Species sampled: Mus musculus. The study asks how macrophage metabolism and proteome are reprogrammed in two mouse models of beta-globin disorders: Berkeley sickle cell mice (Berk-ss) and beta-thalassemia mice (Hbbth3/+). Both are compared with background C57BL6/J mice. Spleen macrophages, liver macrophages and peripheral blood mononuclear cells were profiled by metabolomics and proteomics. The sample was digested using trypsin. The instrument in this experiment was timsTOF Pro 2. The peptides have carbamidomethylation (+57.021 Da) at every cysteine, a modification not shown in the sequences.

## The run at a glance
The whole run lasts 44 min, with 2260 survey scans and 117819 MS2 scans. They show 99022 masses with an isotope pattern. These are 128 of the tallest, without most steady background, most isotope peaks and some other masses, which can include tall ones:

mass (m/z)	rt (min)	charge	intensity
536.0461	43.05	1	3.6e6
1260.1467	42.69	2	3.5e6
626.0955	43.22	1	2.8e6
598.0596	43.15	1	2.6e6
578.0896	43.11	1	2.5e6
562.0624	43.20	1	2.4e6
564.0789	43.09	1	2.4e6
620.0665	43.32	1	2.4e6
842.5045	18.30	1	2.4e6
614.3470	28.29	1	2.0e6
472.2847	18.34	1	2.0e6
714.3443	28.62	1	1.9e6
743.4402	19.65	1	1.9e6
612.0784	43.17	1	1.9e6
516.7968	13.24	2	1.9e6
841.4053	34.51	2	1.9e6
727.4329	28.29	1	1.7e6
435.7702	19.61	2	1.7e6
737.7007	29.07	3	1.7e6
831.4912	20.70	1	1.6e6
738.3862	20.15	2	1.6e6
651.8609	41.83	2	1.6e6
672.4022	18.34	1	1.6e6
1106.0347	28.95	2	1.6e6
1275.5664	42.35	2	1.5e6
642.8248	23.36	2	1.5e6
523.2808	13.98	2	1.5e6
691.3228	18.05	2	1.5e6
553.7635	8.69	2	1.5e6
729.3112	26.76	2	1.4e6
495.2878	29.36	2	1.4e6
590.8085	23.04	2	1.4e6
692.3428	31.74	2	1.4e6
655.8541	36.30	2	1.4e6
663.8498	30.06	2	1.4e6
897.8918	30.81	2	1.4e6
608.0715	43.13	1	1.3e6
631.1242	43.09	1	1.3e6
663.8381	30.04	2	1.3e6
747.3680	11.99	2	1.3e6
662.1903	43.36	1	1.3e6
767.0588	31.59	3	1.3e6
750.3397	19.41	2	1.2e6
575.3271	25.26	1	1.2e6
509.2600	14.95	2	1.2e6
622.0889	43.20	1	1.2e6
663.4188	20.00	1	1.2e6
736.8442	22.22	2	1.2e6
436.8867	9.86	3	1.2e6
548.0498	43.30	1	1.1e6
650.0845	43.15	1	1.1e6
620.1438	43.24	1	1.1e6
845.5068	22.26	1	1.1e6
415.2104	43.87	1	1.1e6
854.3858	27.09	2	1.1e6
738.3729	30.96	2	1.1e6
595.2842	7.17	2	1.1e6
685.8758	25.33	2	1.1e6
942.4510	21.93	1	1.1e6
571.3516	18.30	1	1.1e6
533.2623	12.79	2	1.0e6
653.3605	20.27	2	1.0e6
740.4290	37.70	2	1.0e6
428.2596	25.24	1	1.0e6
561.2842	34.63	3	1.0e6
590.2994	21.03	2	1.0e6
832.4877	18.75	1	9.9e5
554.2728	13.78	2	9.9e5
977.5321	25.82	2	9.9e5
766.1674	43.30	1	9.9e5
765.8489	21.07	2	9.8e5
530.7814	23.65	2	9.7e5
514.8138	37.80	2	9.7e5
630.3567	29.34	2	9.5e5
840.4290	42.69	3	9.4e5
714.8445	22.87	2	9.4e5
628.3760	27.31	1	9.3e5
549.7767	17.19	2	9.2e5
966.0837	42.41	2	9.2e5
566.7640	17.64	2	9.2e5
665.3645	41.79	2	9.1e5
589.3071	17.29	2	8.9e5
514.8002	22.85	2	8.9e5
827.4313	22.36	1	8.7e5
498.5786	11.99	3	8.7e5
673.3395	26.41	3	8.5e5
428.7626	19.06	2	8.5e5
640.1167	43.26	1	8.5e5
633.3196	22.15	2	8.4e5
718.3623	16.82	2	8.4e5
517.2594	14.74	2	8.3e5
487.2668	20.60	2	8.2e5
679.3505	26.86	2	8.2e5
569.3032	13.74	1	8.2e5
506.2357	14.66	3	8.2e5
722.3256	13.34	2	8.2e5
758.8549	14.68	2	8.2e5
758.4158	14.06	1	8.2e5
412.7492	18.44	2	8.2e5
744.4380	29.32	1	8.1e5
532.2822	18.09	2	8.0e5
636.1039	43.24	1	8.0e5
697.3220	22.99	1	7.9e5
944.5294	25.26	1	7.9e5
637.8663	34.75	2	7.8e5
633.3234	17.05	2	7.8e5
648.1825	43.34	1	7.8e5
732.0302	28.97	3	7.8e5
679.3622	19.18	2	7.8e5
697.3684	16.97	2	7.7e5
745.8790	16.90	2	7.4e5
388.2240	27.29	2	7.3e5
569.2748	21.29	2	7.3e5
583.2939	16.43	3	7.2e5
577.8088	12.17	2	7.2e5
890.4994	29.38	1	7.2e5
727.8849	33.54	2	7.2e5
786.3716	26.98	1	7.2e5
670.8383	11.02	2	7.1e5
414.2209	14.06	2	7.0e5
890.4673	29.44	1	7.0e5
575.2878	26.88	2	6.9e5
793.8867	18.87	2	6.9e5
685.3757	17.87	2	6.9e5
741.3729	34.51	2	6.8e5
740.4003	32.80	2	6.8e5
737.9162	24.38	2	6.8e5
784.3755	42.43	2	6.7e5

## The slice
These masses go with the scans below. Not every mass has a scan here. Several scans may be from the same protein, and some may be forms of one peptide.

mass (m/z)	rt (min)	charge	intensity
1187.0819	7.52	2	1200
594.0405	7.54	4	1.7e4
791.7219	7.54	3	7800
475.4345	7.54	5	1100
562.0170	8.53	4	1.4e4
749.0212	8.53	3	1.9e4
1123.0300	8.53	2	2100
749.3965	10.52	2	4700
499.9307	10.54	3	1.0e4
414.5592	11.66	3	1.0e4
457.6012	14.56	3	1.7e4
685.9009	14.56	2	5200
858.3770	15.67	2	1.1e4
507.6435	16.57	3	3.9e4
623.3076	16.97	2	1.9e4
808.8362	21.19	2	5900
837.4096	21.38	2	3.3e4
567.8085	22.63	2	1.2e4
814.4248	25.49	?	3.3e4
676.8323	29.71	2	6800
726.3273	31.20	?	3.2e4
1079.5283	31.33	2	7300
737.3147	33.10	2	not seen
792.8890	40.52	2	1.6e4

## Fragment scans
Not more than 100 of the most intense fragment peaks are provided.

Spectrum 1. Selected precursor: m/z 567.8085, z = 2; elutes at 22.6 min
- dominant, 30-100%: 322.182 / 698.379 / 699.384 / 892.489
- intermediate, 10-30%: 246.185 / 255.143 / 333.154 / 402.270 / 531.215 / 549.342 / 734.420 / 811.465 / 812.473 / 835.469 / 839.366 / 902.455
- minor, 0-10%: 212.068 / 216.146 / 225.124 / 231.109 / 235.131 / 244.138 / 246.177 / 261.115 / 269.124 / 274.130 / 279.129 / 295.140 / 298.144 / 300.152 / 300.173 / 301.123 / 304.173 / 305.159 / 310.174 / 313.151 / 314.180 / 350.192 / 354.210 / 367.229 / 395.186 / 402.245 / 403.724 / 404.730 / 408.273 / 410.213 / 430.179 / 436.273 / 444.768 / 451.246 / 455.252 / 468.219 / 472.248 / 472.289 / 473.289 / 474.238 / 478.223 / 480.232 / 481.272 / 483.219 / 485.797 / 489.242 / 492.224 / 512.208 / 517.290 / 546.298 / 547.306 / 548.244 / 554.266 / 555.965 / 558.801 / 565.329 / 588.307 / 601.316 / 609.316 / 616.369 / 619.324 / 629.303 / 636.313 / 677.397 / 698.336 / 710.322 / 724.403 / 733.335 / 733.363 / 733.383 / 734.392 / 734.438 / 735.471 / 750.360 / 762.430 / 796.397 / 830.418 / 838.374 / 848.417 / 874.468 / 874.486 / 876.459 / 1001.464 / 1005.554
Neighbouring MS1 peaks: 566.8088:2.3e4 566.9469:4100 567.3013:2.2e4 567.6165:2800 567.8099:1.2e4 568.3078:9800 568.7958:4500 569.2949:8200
Proposed sequence: ELGTGQFGVVK
Conf.: 0.99
Other possibilities: none
Source protein: Tyrosine-protein kinase BTK (Btk, P35991)
Assigned peaks: 225.12 -> b2-H2O; 246.19 -> y2; 300.15 -> b3; 333.15 -> GQF internal; 402.27 -> y4; 549.34 -> y5; 558.80 -> prec-H2O²⁺; 677.40 -> y6; 733.36 -> b7; 734.42 -> y7; 835.47 -> y8; 874.49 -> y9-H2O; 892.49 -> y9; 1005.55 -> y10

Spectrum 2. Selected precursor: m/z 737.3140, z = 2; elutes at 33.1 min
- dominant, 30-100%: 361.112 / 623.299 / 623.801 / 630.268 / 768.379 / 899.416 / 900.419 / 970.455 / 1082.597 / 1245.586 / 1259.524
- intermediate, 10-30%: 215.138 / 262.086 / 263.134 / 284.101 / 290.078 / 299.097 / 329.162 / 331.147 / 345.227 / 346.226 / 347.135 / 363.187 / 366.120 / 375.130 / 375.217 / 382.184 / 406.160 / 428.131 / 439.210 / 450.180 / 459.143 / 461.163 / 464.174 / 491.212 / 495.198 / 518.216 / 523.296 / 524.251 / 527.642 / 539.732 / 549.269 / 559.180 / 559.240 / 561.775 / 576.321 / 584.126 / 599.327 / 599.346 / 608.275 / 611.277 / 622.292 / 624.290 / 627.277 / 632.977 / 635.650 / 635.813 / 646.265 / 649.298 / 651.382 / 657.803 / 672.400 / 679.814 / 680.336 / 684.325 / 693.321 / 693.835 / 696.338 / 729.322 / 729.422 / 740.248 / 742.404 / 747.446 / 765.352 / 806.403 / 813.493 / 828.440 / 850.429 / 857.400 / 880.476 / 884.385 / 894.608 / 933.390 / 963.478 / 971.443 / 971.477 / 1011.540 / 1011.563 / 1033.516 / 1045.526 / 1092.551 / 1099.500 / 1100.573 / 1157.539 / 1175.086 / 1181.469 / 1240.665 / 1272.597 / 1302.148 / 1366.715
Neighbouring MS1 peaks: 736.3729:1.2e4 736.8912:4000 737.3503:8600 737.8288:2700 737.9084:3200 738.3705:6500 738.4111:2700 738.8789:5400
Proposed sequence: DVCEAMEYLESK
Conf.: 0.99
Other possibilities: none
Source protein: Tyrosine-protein kinase BTK (Btk, P35991)
Assigned peaks: 347.14 -> a3; 363.19 -> y3; 375.13 -> b3; 630.27 -> y10²⁺; 768.38 -> y6; 899.42 -> y7; 970.46 -> y8; 1099.50 -> y9; 1259.52 -> y10

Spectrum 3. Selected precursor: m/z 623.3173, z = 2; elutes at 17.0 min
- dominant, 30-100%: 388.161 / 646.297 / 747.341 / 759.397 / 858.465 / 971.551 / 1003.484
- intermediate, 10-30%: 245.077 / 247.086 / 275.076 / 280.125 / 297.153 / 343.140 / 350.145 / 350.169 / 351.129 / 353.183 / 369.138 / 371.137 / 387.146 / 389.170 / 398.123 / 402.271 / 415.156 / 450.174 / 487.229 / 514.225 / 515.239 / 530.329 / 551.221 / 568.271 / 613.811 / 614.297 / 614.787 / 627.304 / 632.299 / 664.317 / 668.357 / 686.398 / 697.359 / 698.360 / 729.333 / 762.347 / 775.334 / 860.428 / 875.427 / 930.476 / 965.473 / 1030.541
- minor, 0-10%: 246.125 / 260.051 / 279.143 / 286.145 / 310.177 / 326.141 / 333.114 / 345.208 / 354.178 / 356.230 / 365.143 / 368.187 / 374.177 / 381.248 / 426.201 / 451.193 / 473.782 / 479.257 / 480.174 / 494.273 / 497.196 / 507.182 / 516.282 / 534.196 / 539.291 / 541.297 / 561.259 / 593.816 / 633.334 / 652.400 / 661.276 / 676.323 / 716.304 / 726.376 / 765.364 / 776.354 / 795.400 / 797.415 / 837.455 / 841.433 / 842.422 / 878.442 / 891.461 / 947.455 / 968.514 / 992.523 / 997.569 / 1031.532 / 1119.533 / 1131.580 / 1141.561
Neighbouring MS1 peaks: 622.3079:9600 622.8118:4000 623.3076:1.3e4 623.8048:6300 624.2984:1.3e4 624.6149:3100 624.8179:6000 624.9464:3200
Proposed sequence: NCLVNDQGVVK
Conf.: 0.99
Other possibilities: none
Source protein: Tyrosine-protein kinase BTK (Btk, P35991)
Assigned peaks: 247.09 -> a2; 275.08 -> b2; 371.14 -> b3-NH3; 388.16 -> b3; 402.27 -> y4; 415.16 -> NDQG internal; 487.23 -> b4; 530.33 -> y5; 716.30 -> b6; 759.40 -> y7; 841.43 -> y8-NH3; 858.47 -> y8; 971.55 -> y9; 1131.58 -> y10

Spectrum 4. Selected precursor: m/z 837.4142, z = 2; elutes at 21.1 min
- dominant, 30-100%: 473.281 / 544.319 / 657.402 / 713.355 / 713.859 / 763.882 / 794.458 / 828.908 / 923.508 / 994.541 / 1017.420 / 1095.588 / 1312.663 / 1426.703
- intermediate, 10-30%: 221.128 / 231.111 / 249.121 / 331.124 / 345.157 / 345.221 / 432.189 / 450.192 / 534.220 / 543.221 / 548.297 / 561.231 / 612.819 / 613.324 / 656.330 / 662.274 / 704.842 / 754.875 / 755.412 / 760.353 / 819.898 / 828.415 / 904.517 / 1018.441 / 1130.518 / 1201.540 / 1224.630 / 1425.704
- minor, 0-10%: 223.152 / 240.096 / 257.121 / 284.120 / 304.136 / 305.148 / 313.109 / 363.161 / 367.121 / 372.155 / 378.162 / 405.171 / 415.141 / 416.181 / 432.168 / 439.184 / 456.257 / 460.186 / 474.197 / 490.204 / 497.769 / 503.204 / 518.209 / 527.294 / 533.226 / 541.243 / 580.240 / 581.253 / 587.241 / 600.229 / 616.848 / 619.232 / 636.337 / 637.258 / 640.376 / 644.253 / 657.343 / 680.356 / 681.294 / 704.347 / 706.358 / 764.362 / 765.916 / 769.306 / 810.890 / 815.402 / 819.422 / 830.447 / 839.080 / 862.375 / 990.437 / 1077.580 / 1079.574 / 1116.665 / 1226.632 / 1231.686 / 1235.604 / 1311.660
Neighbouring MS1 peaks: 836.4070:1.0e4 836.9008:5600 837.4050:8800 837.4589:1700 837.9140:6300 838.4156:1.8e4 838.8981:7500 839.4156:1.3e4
Proposed sequence: FTNSETAEHIAQGLR
Conf.: 0.99
Other possibilities: none
Source protein: Tyrosine-protein kinase BTK (Btk, P35991)
Assigned peaks: 221.13 -> a2; 231.11 -> b2-H2O; 249.12 -> b2; 257.12 -> AQG internal; 331.12 -> NSE internal; 345.16 -> b3-H2O; 345.22 -> y3; 363.16 -> b3; 432.17 -> TNSE internal; 432.19 -> b4-H2O; 450.19 -> b4; 456.26 -> y4-NH3; 473.28 -> y4; 497.77 -> y9²⁺; 527.29 -> y5-NH3; 544.32 -> y5; 548.30 -> y10²⁺; 561.23 -> b5-H2O; 612.82 -> y11²⁺; 613.32 -> y11²⁺ isotope; 640.38 -> y6-NH3; 656.33 -> y12²⁺; 657.40 -> y6; 662.27 -> b6-H2O; 704.35 -> y13-H2O²⁺; 704.84 -> y13-NH3²⁺; 713.36 -> y13²⁺; 713.86 -> y13²⁺ isotope; 754.88 -> y14-H2O²⁺; 763.88 -> y14²⁺; 794.46 -> y7; 828.42 -> prec-H2O²⁺; 828.91 -> prec-NH3²⁺; 923.51 -> y8; 994.54 -> y9; 1017.42 -> b9; 1077.58 -> y10-H2O; 1095.59 -> y10; 1130.52 -> b10; 1201.54 -> b11; 1224.63 -> y11; 1311.66 -> y12; 1425.70 -> y13

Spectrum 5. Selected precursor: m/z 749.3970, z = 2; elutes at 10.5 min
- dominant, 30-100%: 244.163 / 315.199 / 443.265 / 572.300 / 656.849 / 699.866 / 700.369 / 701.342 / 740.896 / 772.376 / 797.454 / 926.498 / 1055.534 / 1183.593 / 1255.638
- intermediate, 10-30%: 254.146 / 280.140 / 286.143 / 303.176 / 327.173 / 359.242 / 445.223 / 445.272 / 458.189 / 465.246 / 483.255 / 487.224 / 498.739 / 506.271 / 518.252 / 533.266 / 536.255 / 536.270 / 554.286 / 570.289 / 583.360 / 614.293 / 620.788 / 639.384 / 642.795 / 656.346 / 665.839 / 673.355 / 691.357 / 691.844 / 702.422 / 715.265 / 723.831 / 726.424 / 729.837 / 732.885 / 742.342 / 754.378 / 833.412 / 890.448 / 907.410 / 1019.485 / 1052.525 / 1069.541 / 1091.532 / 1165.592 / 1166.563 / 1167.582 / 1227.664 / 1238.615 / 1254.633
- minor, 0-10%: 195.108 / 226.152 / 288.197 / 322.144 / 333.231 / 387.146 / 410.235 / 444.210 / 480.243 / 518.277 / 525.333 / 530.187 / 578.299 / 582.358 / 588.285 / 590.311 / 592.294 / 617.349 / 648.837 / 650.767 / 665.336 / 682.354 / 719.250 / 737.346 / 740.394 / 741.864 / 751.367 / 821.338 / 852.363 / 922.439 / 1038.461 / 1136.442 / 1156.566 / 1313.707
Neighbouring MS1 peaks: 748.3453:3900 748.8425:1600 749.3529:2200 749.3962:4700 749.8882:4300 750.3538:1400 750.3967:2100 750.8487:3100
Proposed sequence: VSKQEEASGGPLAPK
Conf.: 0.99
Other possibilities: none
Source protein: Vasodilator-stimulated phosphoprotein (Vasp, P70460)
Assigned peaks: 226.15 -> y2-H2O; 244.16 -> y2; 315.20 -> b3; 387.15 -> QEE internal; 443.27 -> b4; 458.19 -> QEEA internal; 487.22 -> b10²⁺; 525.33 -> y5; 554.29 -> b5-H2O; 572.30 -> b5; 582.36 -> y6; 592.29 -> b12²⁺; 639.38 -> y7; 656.35 -> y13²⁺; 691.36 -> y14-NH3²⁺; 699.87 -> y14²⁺; 701.34 -> b6; 726.42 -> y8; 740.39 -> prec-H2O²⁺; 740.90 -> prec-NH3²⁺; 754.38 -> b7-H2O; 772.38 -> b7; 797.45 -> y9; 926.50 -> y10; 1055.53 -> y11; 1165.59 -> b12-H2O; 1166.56 -> b12-NH3; 1183.59 -> b12; 1254.63 -> b13

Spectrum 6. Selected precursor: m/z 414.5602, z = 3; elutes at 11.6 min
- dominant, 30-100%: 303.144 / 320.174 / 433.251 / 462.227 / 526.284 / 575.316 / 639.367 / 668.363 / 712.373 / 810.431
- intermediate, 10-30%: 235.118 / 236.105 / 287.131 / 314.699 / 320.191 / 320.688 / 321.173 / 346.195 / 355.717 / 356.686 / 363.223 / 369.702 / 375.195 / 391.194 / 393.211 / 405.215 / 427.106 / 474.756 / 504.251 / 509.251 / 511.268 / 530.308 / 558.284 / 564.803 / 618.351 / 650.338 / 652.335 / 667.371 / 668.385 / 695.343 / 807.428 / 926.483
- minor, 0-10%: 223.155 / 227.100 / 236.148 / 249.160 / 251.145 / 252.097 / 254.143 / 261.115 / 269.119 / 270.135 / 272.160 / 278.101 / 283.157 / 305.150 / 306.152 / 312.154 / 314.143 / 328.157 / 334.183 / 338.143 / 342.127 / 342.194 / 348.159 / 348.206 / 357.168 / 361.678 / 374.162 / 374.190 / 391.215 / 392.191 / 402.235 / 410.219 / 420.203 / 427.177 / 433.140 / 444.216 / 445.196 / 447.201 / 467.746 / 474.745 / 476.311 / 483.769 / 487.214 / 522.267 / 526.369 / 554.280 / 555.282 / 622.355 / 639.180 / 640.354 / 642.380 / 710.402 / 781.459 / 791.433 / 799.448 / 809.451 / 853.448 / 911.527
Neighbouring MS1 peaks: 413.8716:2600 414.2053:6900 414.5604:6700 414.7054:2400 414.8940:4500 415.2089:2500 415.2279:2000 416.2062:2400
Proposed sequence: LYRPHLASER
Conf.: 0.99
Other possibilities: none
Source protein: Tyrosine-protein kinase BTK (Btk, P35991)
Assigned peaks: 249.16 -> a2; 272.16 -> LAS internal; 287.13 -> y2-NH3; 334.18 -> b5²⁺; 348.21 -> PHL internal; 356.69 -> y6²⁺; 374.16 -> y3-NH3; 391.19 -> y3; 405.22 -> y7²⁺; 433.25 -> b3; 444.22 -> y4-H2O; 445.20 -> y4-NH3; 462.23 -> y4; 474.76 -> y8-NH3²⁺; 530.31 -> b4; 554.28 -> YRPH internal; 558.28 -> y5-NH3; 564.80 -> y9²⁺; 575.32 -> y5; 639.37 -> a5; 650.34 -> b5-NH3; 667.37 -> b5; 695.34 -> y6-NH3; 712.37 -> y6

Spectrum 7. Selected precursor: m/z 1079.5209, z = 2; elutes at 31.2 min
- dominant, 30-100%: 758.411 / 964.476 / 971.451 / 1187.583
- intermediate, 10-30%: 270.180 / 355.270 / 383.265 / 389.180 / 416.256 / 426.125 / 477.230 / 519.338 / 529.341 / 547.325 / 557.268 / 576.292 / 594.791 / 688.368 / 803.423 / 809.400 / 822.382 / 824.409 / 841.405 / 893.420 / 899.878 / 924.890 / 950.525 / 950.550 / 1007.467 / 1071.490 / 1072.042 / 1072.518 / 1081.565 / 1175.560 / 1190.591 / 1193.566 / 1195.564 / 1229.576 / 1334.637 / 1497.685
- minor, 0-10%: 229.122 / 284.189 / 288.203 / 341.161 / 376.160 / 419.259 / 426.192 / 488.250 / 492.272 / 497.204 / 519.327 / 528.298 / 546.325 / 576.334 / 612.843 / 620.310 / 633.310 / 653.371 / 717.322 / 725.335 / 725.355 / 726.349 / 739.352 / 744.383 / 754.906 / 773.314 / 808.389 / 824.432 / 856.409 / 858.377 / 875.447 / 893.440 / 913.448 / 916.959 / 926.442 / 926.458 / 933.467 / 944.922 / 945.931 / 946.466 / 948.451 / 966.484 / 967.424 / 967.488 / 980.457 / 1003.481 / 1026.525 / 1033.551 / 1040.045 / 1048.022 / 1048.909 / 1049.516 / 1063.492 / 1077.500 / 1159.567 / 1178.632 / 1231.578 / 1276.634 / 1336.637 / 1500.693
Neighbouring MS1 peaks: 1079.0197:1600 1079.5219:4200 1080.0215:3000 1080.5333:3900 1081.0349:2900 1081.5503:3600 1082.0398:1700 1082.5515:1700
Proposed sequence: VVALYDYM[Oxidation]PM[Oxidation]NANDLQLR
Conf.: 0.99
Other possibilities: none
Source protein: Tyrosine-protein kinase BTK (Btk, P35991)
Assigned peaks: 270.18 -> b3; 288.20 -> y2; 355.27 -> a4; 383.27 -> b4; 416.26 -> y3; 529.34 -> y4; 546.33 -> b5; 758.41 -> y6; 824.41 -> b7; 926.46 -> y8-NH3; 944.92 -> y15²⁺; 948.45 -> y16-CH4SO²⁺; 971.45 -> b8; 980.46 -> y16²⁺; 1026.53 -> y9-CH4SO; 1072.52 -> y9-H2O; 1187.58 -> y10; 1334.64 -> y11; 1497.69 -> y12

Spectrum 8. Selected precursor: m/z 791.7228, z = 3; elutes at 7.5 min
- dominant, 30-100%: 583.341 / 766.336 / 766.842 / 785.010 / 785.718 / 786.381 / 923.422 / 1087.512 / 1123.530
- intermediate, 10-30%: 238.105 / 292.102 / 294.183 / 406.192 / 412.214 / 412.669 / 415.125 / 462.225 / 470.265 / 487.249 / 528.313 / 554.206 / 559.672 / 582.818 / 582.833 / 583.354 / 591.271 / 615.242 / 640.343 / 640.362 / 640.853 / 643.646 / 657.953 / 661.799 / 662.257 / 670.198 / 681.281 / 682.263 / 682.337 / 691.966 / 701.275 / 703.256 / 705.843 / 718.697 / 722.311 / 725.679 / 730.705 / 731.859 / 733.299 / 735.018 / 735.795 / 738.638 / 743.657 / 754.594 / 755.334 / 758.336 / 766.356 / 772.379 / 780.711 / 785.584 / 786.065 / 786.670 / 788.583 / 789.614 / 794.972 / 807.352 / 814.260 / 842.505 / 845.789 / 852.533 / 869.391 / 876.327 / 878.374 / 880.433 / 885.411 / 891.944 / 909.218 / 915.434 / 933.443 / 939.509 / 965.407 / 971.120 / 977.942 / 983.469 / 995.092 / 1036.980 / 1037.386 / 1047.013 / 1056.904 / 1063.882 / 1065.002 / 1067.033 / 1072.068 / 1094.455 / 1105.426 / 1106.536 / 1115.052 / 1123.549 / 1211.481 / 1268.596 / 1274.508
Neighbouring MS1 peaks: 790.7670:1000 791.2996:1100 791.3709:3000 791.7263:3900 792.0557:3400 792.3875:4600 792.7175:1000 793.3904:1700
Proposed sequence: KATQVGEKPPKDESASEESEAR
Conf.: 0.99
Other possibilities: none
Source protein: Vasodilator-stimulated phosphoprotein (Vasp, P70460)
Assigned peaks: 412.21 -> b4-NH3; 462.23 -> y4; 470.27 -> b9²⁺; 528.31 -> b5; 582.83 -> b11²⁺; 591.27 -> y5; 640.36 -> b12²⁺; 766.36 -> y14²⁺; 785.72 -> prec-H2O³⁺; 807.35 -> y7; 878.37 -> y8; 891.94 -> b17²⁺; 923.42 -> y17²⁺; 939.51 -> b9; 965.41 -> y9; 1036.98 -> y19²⁺; 1087.51 -> y20²⁺; 1094.46 -> y10

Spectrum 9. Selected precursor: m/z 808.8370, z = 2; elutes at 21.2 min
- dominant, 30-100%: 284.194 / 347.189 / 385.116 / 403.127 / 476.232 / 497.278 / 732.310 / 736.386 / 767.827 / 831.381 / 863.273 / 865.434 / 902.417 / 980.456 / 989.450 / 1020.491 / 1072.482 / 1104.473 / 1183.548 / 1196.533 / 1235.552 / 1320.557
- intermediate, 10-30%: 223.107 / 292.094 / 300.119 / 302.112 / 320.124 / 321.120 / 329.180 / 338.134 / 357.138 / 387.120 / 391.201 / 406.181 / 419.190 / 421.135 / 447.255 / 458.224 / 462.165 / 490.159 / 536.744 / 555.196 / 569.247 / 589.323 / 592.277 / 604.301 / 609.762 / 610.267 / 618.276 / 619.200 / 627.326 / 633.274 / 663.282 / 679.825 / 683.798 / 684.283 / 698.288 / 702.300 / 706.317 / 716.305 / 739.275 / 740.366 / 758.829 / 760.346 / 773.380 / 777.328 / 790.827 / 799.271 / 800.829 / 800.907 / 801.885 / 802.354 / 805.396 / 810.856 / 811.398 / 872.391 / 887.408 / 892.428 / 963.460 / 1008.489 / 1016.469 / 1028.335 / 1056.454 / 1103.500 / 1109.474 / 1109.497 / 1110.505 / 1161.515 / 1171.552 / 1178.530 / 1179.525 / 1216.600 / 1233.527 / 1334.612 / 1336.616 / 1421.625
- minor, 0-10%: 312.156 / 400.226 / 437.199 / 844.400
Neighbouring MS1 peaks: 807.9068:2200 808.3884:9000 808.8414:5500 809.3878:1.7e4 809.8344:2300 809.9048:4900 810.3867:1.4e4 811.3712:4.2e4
Proposed sequence: EGSM[Oxidation]SEDEFIEEAK
Conf.: 0.99
Other possibilities: none
Source protein: Tyrosine-protein kinase BTK (Btk, P35991)
Assigned peaks: 292.09 -> GSM[Oxidation] internal; 329.18 -> y3-H2O; 347.19 -> y3; 357.14 -> b4-CH4SO; 403.13 -> b4-H2O; 421.14 -> b4; 458.22 -> y4-H2O; 476.23 -> y4; 490.16 -> b5-H2O; 589.32 -> y5; 619.20 -> b6-H2O; 663.28 -> y11-H2O²⁺; 736.39 -> y6; 863.27 -> b8-H2O; 865.43 -> y7; 980.46 -> y8; 1028.34 -> b9; 1109.50 -> y9; 1110.51 -> y9 isotope; 1178.53 -> y10-H2O; 1179.53 -> y10-NH3; 1196.53 -> y10
Probably co-isolated: VALVYGQM[Oxidation]NEPPGAR [z=2] - 284.19 -> b3; 740.37 -> y7; 887.41 -> y8; 1072.48 -> y10; 1235.55 -> y11; 1334.61 -> y12

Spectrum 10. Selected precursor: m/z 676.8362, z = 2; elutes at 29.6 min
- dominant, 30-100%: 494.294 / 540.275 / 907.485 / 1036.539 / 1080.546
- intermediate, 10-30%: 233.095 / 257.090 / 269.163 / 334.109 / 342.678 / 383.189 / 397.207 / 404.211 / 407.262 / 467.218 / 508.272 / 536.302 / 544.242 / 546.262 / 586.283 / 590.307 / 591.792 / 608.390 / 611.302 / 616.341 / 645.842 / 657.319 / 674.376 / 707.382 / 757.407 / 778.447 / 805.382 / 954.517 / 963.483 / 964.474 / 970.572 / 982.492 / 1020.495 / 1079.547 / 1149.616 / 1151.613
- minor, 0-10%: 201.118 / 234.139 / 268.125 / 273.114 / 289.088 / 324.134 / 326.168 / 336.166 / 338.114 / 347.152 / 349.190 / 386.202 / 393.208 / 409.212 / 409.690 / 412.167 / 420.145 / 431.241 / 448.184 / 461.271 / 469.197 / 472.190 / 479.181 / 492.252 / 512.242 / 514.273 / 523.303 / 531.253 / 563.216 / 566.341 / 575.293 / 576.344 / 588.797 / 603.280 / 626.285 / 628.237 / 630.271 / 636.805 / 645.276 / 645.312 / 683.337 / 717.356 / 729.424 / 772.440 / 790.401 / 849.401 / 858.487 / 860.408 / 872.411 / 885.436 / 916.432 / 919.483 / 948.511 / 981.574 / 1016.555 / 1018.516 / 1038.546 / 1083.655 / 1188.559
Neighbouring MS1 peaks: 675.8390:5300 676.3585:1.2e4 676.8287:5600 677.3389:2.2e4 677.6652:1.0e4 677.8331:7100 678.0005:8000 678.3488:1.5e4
Proposed sequence: WSPPEVLM[Oxidation]YSK
Conf.: 0.99
Other possibilities: none
Source protein: Tyrosine-protein kinase BTK (Btk, P35991)
Assigned peaks: 397.21 -> y3; 508.27 -> y9-CH4SO²⁺; 540.28 -> y9²⁺; 544.24 -> y4; 657.32 -> y5; 885.44 -> y7; 964.47 -> y8-H2O; 982.49 -> y8; 1079.55 -> y9
Probably co-isolated: GM[Oxidation]LEEGNLSFLK [z=2] - 407.26 -> y3; 494.29 -> y4; 778.45 -> y7; 907.49 -> y8; 1149.62 -> y10

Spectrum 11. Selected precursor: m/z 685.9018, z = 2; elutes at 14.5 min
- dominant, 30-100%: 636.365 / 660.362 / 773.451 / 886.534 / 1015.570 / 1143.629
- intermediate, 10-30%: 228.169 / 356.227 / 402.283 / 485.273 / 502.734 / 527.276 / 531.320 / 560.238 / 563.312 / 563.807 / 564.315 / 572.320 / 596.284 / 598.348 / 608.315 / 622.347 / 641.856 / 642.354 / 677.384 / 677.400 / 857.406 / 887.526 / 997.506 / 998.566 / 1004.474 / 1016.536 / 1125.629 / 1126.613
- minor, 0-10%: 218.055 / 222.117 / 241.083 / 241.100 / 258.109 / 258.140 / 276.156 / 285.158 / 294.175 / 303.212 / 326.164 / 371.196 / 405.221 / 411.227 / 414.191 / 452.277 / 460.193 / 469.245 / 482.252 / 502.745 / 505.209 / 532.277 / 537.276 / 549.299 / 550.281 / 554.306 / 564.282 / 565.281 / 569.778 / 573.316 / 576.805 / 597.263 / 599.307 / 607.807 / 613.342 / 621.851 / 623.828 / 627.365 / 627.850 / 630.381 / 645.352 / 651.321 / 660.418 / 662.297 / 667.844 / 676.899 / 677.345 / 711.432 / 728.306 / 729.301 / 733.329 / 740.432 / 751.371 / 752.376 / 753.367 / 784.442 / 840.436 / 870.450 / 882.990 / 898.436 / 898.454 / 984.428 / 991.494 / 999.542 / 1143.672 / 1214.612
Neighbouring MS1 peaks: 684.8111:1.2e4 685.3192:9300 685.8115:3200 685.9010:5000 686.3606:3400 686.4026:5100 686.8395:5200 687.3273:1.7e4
Proposed sequence: VKQELLEEVRK
Conf.: 0.99
Other possibilities: none
Source protein: Vasodilator-stimulated phosphoprotein (Vasp, P70460)
Assigned peaks: 228.17 -> b2; 303.21 -> y2; 356.23 -> b3; 402.28 -> y3; 485.27 -> b4; 531.32 -> y4; 563.31 -> y9-H2O²⁺; 563.81 -> y9-NH3²⁺; 572.32 -> y9²⁺; 598.35 -> b5; 627.37 -> y10-H2O²⁺; 627.85 -> y10-NH3²⁺; 636.37 -> y10²⁺; 642.35 -> y5-H2O; 660.36 -> y5; 676.90 -> prec-H2O²⁺; 677.38 -> prec-NH3²⁺; 711.43 -> b6; 773.45 -> y6; 886.53 -> y7; 1015.57 -> y8; 1125.63 -> y9-H2O; 1126.61 -> y9-NH3; 1143.63 -> y9

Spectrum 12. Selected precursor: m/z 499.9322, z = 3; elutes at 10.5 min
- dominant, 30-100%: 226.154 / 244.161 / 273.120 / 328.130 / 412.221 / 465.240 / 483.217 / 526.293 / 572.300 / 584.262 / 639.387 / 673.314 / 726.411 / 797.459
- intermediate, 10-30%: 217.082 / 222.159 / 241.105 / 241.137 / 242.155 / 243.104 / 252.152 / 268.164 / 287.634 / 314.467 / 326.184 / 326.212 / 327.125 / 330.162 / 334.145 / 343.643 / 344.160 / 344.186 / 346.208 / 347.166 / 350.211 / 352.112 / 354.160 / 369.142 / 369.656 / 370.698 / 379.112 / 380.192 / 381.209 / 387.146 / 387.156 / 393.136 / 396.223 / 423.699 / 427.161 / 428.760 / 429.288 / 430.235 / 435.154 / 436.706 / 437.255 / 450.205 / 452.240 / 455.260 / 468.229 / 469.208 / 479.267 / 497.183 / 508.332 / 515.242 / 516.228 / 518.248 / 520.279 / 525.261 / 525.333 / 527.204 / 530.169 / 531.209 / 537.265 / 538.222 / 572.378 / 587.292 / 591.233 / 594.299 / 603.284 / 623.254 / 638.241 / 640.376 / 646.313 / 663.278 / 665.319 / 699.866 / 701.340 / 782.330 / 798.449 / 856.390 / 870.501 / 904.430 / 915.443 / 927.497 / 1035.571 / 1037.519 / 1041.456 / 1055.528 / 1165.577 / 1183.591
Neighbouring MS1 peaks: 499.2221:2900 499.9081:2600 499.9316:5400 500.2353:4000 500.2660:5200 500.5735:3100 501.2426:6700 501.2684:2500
The same neutral mass as scan 5, at another charge and at about the same time. Shared peaks include scan 5's b12, y2, y5, y7, y8, y9, y11 and y14²⁺.
Proposed sequence: VSKQEEASGGPLAPK
Conf.: 0.99
Other possibilities: none
Source protein: Vasodilator-stimulated phosphoprotein (Vasp, P70460)
Assigned peaks: 226.15 -> y2-H2O; 244.16 -> y2; 268.16 -> GPL internal; 273.12 -> ASGG internal; 387.15 -> QEE internal; 450.21 -> b9-NH3²⁺; 515.24 -> KQEE internal; 525.33 -> y5; 572.30 -> b5; 639.39 -> y7; 699.87 -> y14²⁺; 701.34 -> b6; 726.41 -> y8; 797.46 -> y9; 1037.52 -> y11-H2O; 1055.53 -> y11; 1165.58 -> b12-H2O; 1183.59 -> b12

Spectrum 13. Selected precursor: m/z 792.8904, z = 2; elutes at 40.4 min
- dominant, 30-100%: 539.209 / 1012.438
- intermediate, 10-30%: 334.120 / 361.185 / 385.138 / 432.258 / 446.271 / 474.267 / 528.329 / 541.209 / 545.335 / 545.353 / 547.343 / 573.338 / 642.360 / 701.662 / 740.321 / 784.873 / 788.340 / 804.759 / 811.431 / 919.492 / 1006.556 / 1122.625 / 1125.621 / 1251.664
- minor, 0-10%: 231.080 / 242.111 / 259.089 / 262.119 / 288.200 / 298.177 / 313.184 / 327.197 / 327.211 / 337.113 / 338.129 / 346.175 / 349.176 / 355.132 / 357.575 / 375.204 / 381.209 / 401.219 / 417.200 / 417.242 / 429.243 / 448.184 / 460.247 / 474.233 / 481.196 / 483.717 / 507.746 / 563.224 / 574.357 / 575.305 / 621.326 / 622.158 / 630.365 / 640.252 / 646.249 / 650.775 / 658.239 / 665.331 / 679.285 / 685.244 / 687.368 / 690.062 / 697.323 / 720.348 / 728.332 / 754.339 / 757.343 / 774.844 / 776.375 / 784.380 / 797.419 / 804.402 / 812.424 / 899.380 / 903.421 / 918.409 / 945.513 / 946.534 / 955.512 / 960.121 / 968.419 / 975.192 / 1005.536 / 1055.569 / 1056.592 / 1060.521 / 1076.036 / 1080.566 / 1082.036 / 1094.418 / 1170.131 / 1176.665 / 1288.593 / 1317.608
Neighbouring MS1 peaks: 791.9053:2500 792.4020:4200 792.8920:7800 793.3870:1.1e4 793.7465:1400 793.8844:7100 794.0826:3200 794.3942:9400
Proposed sequence: WM[Oxidation]EPTIPVFSFSK
Conf.: 0.90
Other possibilities: none
Source protein: Protein O-glucosyltransferase 1 (Poglut1, Q8BYB9)
Assigned peaks: 334.12 -> b2; 349.18 -> y6-NH3²⁺; 381.21 -> y3; 784.38 -> prec-NH3²⁺; 811.43 -> y7; 1122.63 -> y10; 1251.66 -> y11

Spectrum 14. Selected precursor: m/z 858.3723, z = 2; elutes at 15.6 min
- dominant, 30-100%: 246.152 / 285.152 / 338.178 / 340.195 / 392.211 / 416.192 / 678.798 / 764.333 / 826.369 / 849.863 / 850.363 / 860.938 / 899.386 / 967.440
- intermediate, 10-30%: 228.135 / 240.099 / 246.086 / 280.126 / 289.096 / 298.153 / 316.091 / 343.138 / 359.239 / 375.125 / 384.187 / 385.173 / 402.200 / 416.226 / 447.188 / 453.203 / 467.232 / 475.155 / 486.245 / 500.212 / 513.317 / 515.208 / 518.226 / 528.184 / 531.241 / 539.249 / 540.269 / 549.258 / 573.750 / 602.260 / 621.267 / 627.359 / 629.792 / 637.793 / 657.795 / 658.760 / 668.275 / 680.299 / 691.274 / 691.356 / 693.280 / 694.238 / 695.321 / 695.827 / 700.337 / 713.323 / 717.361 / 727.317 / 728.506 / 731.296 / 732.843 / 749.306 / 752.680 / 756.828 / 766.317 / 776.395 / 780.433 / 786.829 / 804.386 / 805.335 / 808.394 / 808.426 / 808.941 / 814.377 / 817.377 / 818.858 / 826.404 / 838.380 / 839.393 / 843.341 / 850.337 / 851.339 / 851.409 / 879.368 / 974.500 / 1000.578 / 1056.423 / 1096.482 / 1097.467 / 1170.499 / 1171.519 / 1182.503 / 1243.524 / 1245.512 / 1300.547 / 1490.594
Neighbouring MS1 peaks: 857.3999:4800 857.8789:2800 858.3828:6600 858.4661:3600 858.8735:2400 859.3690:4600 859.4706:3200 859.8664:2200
Proposed sequence: STGGGLM[Oxidation]EEM[Dioxidation]NAMLAR
Conf.: 0.55
Other possibilities: STGGGLM[Oxidation]EEMNAM[Dioxidation]LAR [0.35]
These differ only in where the modification sits.
Source protein: Vasodilator-stimulated phosphoprotein (Vasp, P70460)
Assigned peaks, assuming the first: 246.15 -> y2; 359.24 -> y3; 602.26 -> b7-H2O; 678.80 -> y11²⁺; 727.32 -> y13-NH3²⁺; 731.30 -> b8-H2O; 749.31 -> b8; 764.33 -> y14²⁺; 826.37 -> prec-CH4SO²⁺; 838.38 -> y7; 849.86 -> prec-NH3²⁺; 967.44 -> y8; 1096.48 -> y9; 1243.52 -> y10

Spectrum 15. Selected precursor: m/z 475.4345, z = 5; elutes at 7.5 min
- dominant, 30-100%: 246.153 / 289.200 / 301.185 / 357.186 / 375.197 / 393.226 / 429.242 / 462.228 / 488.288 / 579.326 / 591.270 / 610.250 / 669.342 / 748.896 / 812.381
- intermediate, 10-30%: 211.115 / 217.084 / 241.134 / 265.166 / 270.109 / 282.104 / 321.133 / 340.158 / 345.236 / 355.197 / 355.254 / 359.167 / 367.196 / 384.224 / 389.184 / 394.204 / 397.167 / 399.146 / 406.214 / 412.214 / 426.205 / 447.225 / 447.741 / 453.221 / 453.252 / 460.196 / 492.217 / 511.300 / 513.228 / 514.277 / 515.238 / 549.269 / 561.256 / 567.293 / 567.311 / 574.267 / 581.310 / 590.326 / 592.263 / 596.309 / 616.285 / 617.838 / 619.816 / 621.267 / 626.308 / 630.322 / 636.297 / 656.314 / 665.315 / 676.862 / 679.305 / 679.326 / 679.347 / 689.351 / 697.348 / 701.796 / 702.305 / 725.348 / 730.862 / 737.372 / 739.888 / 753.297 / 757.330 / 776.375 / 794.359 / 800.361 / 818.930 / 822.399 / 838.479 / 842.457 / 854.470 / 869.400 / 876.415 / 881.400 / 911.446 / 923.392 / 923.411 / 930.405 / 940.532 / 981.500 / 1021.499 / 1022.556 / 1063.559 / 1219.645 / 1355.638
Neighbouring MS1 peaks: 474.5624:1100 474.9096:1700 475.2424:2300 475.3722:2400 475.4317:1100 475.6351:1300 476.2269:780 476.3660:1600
Same neutral mass as scan 8, in a different charge state and at about the same time. Recurring here: scan 8's y4, y5 and y17²⁺.
Proposed sequence: KATQVGEKPPKDESASEESEAR
Conf.: 0.90
Other possibilities: none
Source protein: Vasodilator-stimulated phosphoprotein (Vasp, P70460)
Assigned peaks: 246.15 -> y2; 301.19 -> b3; 355.20 -> EKP internal; 357.19 -> y3-H2O; 375.20 -> y3; 412.21 -> b4-NH3; 429.24 -> b4; 462.23 -> y4; 567.31 -> b6-H2O; 591.27 -> y5; 697.35 -> b7-NH3; 702.31 -> y6-H2O; 725.35 -> y20³⁺; 739.89 -> b14-NH3²⁺; 757.33 -> y14-H2O²⁺; 842.46 -> b8; 923.41 -> y17²⁺

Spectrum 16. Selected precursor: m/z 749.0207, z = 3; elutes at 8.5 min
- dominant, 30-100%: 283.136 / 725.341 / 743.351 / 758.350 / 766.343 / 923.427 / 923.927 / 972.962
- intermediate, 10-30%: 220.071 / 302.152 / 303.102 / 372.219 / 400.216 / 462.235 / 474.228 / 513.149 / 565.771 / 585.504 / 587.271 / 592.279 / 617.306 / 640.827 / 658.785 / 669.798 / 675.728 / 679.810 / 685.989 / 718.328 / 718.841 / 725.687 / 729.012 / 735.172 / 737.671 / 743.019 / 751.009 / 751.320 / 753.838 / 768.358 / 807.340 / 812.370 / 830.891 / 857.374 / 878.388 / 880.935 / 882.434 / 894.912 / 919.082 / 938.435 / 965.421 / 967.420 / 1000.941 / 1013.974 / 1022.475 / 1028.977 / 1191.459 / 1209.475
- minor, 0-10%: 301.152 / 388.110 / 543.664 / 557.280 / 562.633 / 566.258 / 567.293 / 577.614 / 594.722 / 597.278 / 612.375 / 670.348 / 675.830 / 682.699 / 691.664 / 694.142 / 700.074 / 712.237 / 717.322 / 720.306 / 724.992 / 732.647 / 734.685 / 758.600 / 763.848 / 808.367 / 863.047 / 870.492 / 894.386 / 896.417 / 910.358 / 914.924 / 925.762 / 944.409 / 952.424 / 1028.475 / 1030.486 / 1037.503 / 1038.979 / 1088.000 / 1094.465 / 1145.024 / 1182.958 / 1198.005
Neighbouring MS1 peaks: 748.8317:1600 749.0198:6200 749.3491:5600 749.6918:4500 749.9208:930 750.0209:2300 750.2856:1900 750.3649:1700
Compared with scan 15, this peptide measures about 128.10 Da lighter. Recurring here: that scan's y4, y17²⁺ and y20³⁺. Shifted by that mass: that scan's b4 to 301.15 (b3 here).
Proposed sequence: ATQVGEKPPKDESASEESEAR
Conf.: 0.99
Other possibilities: none
Source protein: Vasodilator-stimulated phosphoprotein (Vasp, P70460)
Assigned peaks: 283.14 -> b3-H2O; 301.15 -> b3; 400.22 -> b4; 462.24 -> y4; 567.29 -> b11-H2O²⁺; 640.83 -> b12²⁺; 675.83 -> b13-NH3²⁺; 691.66 -> y19³⁺; 720.31 -> y6; 725.34 -> y20³⁺; 743.02 -> prec-H2O³⁺; 743.35 -> prec-NH3³⁺; 766.34 -> y14²⁺; 807.34 -> y7; 878.39 -> y8; 894.91 -> y16²⁺; 914.92 -> y17-NH3²⁺; 923.43 -> y17²⁺; 965.42 -> y9; 972.96 -> y18²⁺; 1028.48 -> y19-NH3²⁺; 1028.98 -> y19-NH3²⁺ isotope; 1094.47 -> y10; 1191.46 -> y11-H2O; 1209.48 -> y11

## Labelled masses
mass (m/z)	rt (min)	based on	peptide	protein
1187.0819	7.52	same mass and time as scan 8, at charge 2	KATQVGEKPPKDESASEESEAR	Vasp
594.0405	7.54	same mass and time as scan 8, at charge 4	KATQVGEKPPKDESASEESEAR	Vasp
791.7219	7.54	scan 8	KATQVGEKPPKDESASEESEAR	Vasp
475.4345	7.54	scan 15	KATQVGEKPPKDESASEESEAR	Vasp
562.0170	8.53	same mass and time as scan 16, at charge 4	ATQVGEKPPKDESASEESEAR	Vasp
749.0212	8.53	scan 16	ATQVGEKPPKDESASEESEAR	Vasp
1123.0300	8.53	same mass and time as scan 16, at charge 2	ATQVGEKPPKDESASEESEAR	Vasp
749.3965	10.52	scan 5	VSKQEEASGGPLAPK	Vasp
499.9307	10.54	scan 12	VSKQEEASGGPLAPK	Vasp
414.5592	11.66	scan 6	LYRPHLASER	Btk
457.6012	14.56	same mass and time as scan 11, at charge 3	VKQELLEEVRK	Vasp
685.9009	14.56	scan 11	VKQELLEEVRK	Vasp
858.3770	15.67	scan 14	STGGGLM[Oxidation]EEM[Dioxidation]NAMLAR (site uncertain)	Vasp
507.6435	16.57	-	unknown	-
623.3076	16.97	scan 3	NCLVNDQGVVK	Btk
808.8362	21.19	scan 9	EGSM[Oxidation]SEDEFIEEAK	Btk
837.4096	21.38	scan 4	FTNSETAEHIAQGLR	Btk
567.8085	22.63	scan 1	ELGTGQFGVVK	Btk
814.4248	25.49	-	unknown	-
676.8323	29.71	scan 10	WSPPEVLM[Oxidation]YSK	Btk
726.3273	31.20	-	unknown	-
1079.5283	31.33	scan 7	VVALYDYM[Oxidation]PM[Oxidation]NANDLQLR	Btk
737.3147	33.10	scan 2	DVCEAMEYLESK	Btk
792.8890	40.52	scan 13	WM[Oxidation]EPTIPVFSFSK	Poglut1

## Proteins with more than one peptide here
- Scans 1, 2, 3, 4, 6, 7, 9 and 10: 8 peptides of Tyrosine-protein kinase BTK (Btk, P35991). These scans cover residues 219-236, 407-417, 434-447, 504-515, 526-536, 563-573 and 601-625 of its 659 residues.
- Scans 5, 8, 11, 12, 14, 15 and 16: 5 peptides of Vasodilator-stimulated phosphoprotein (Vasp, P70460). These scans cover residues 234-248, 254-269, 272-293 and 342-352 of its 375 residues.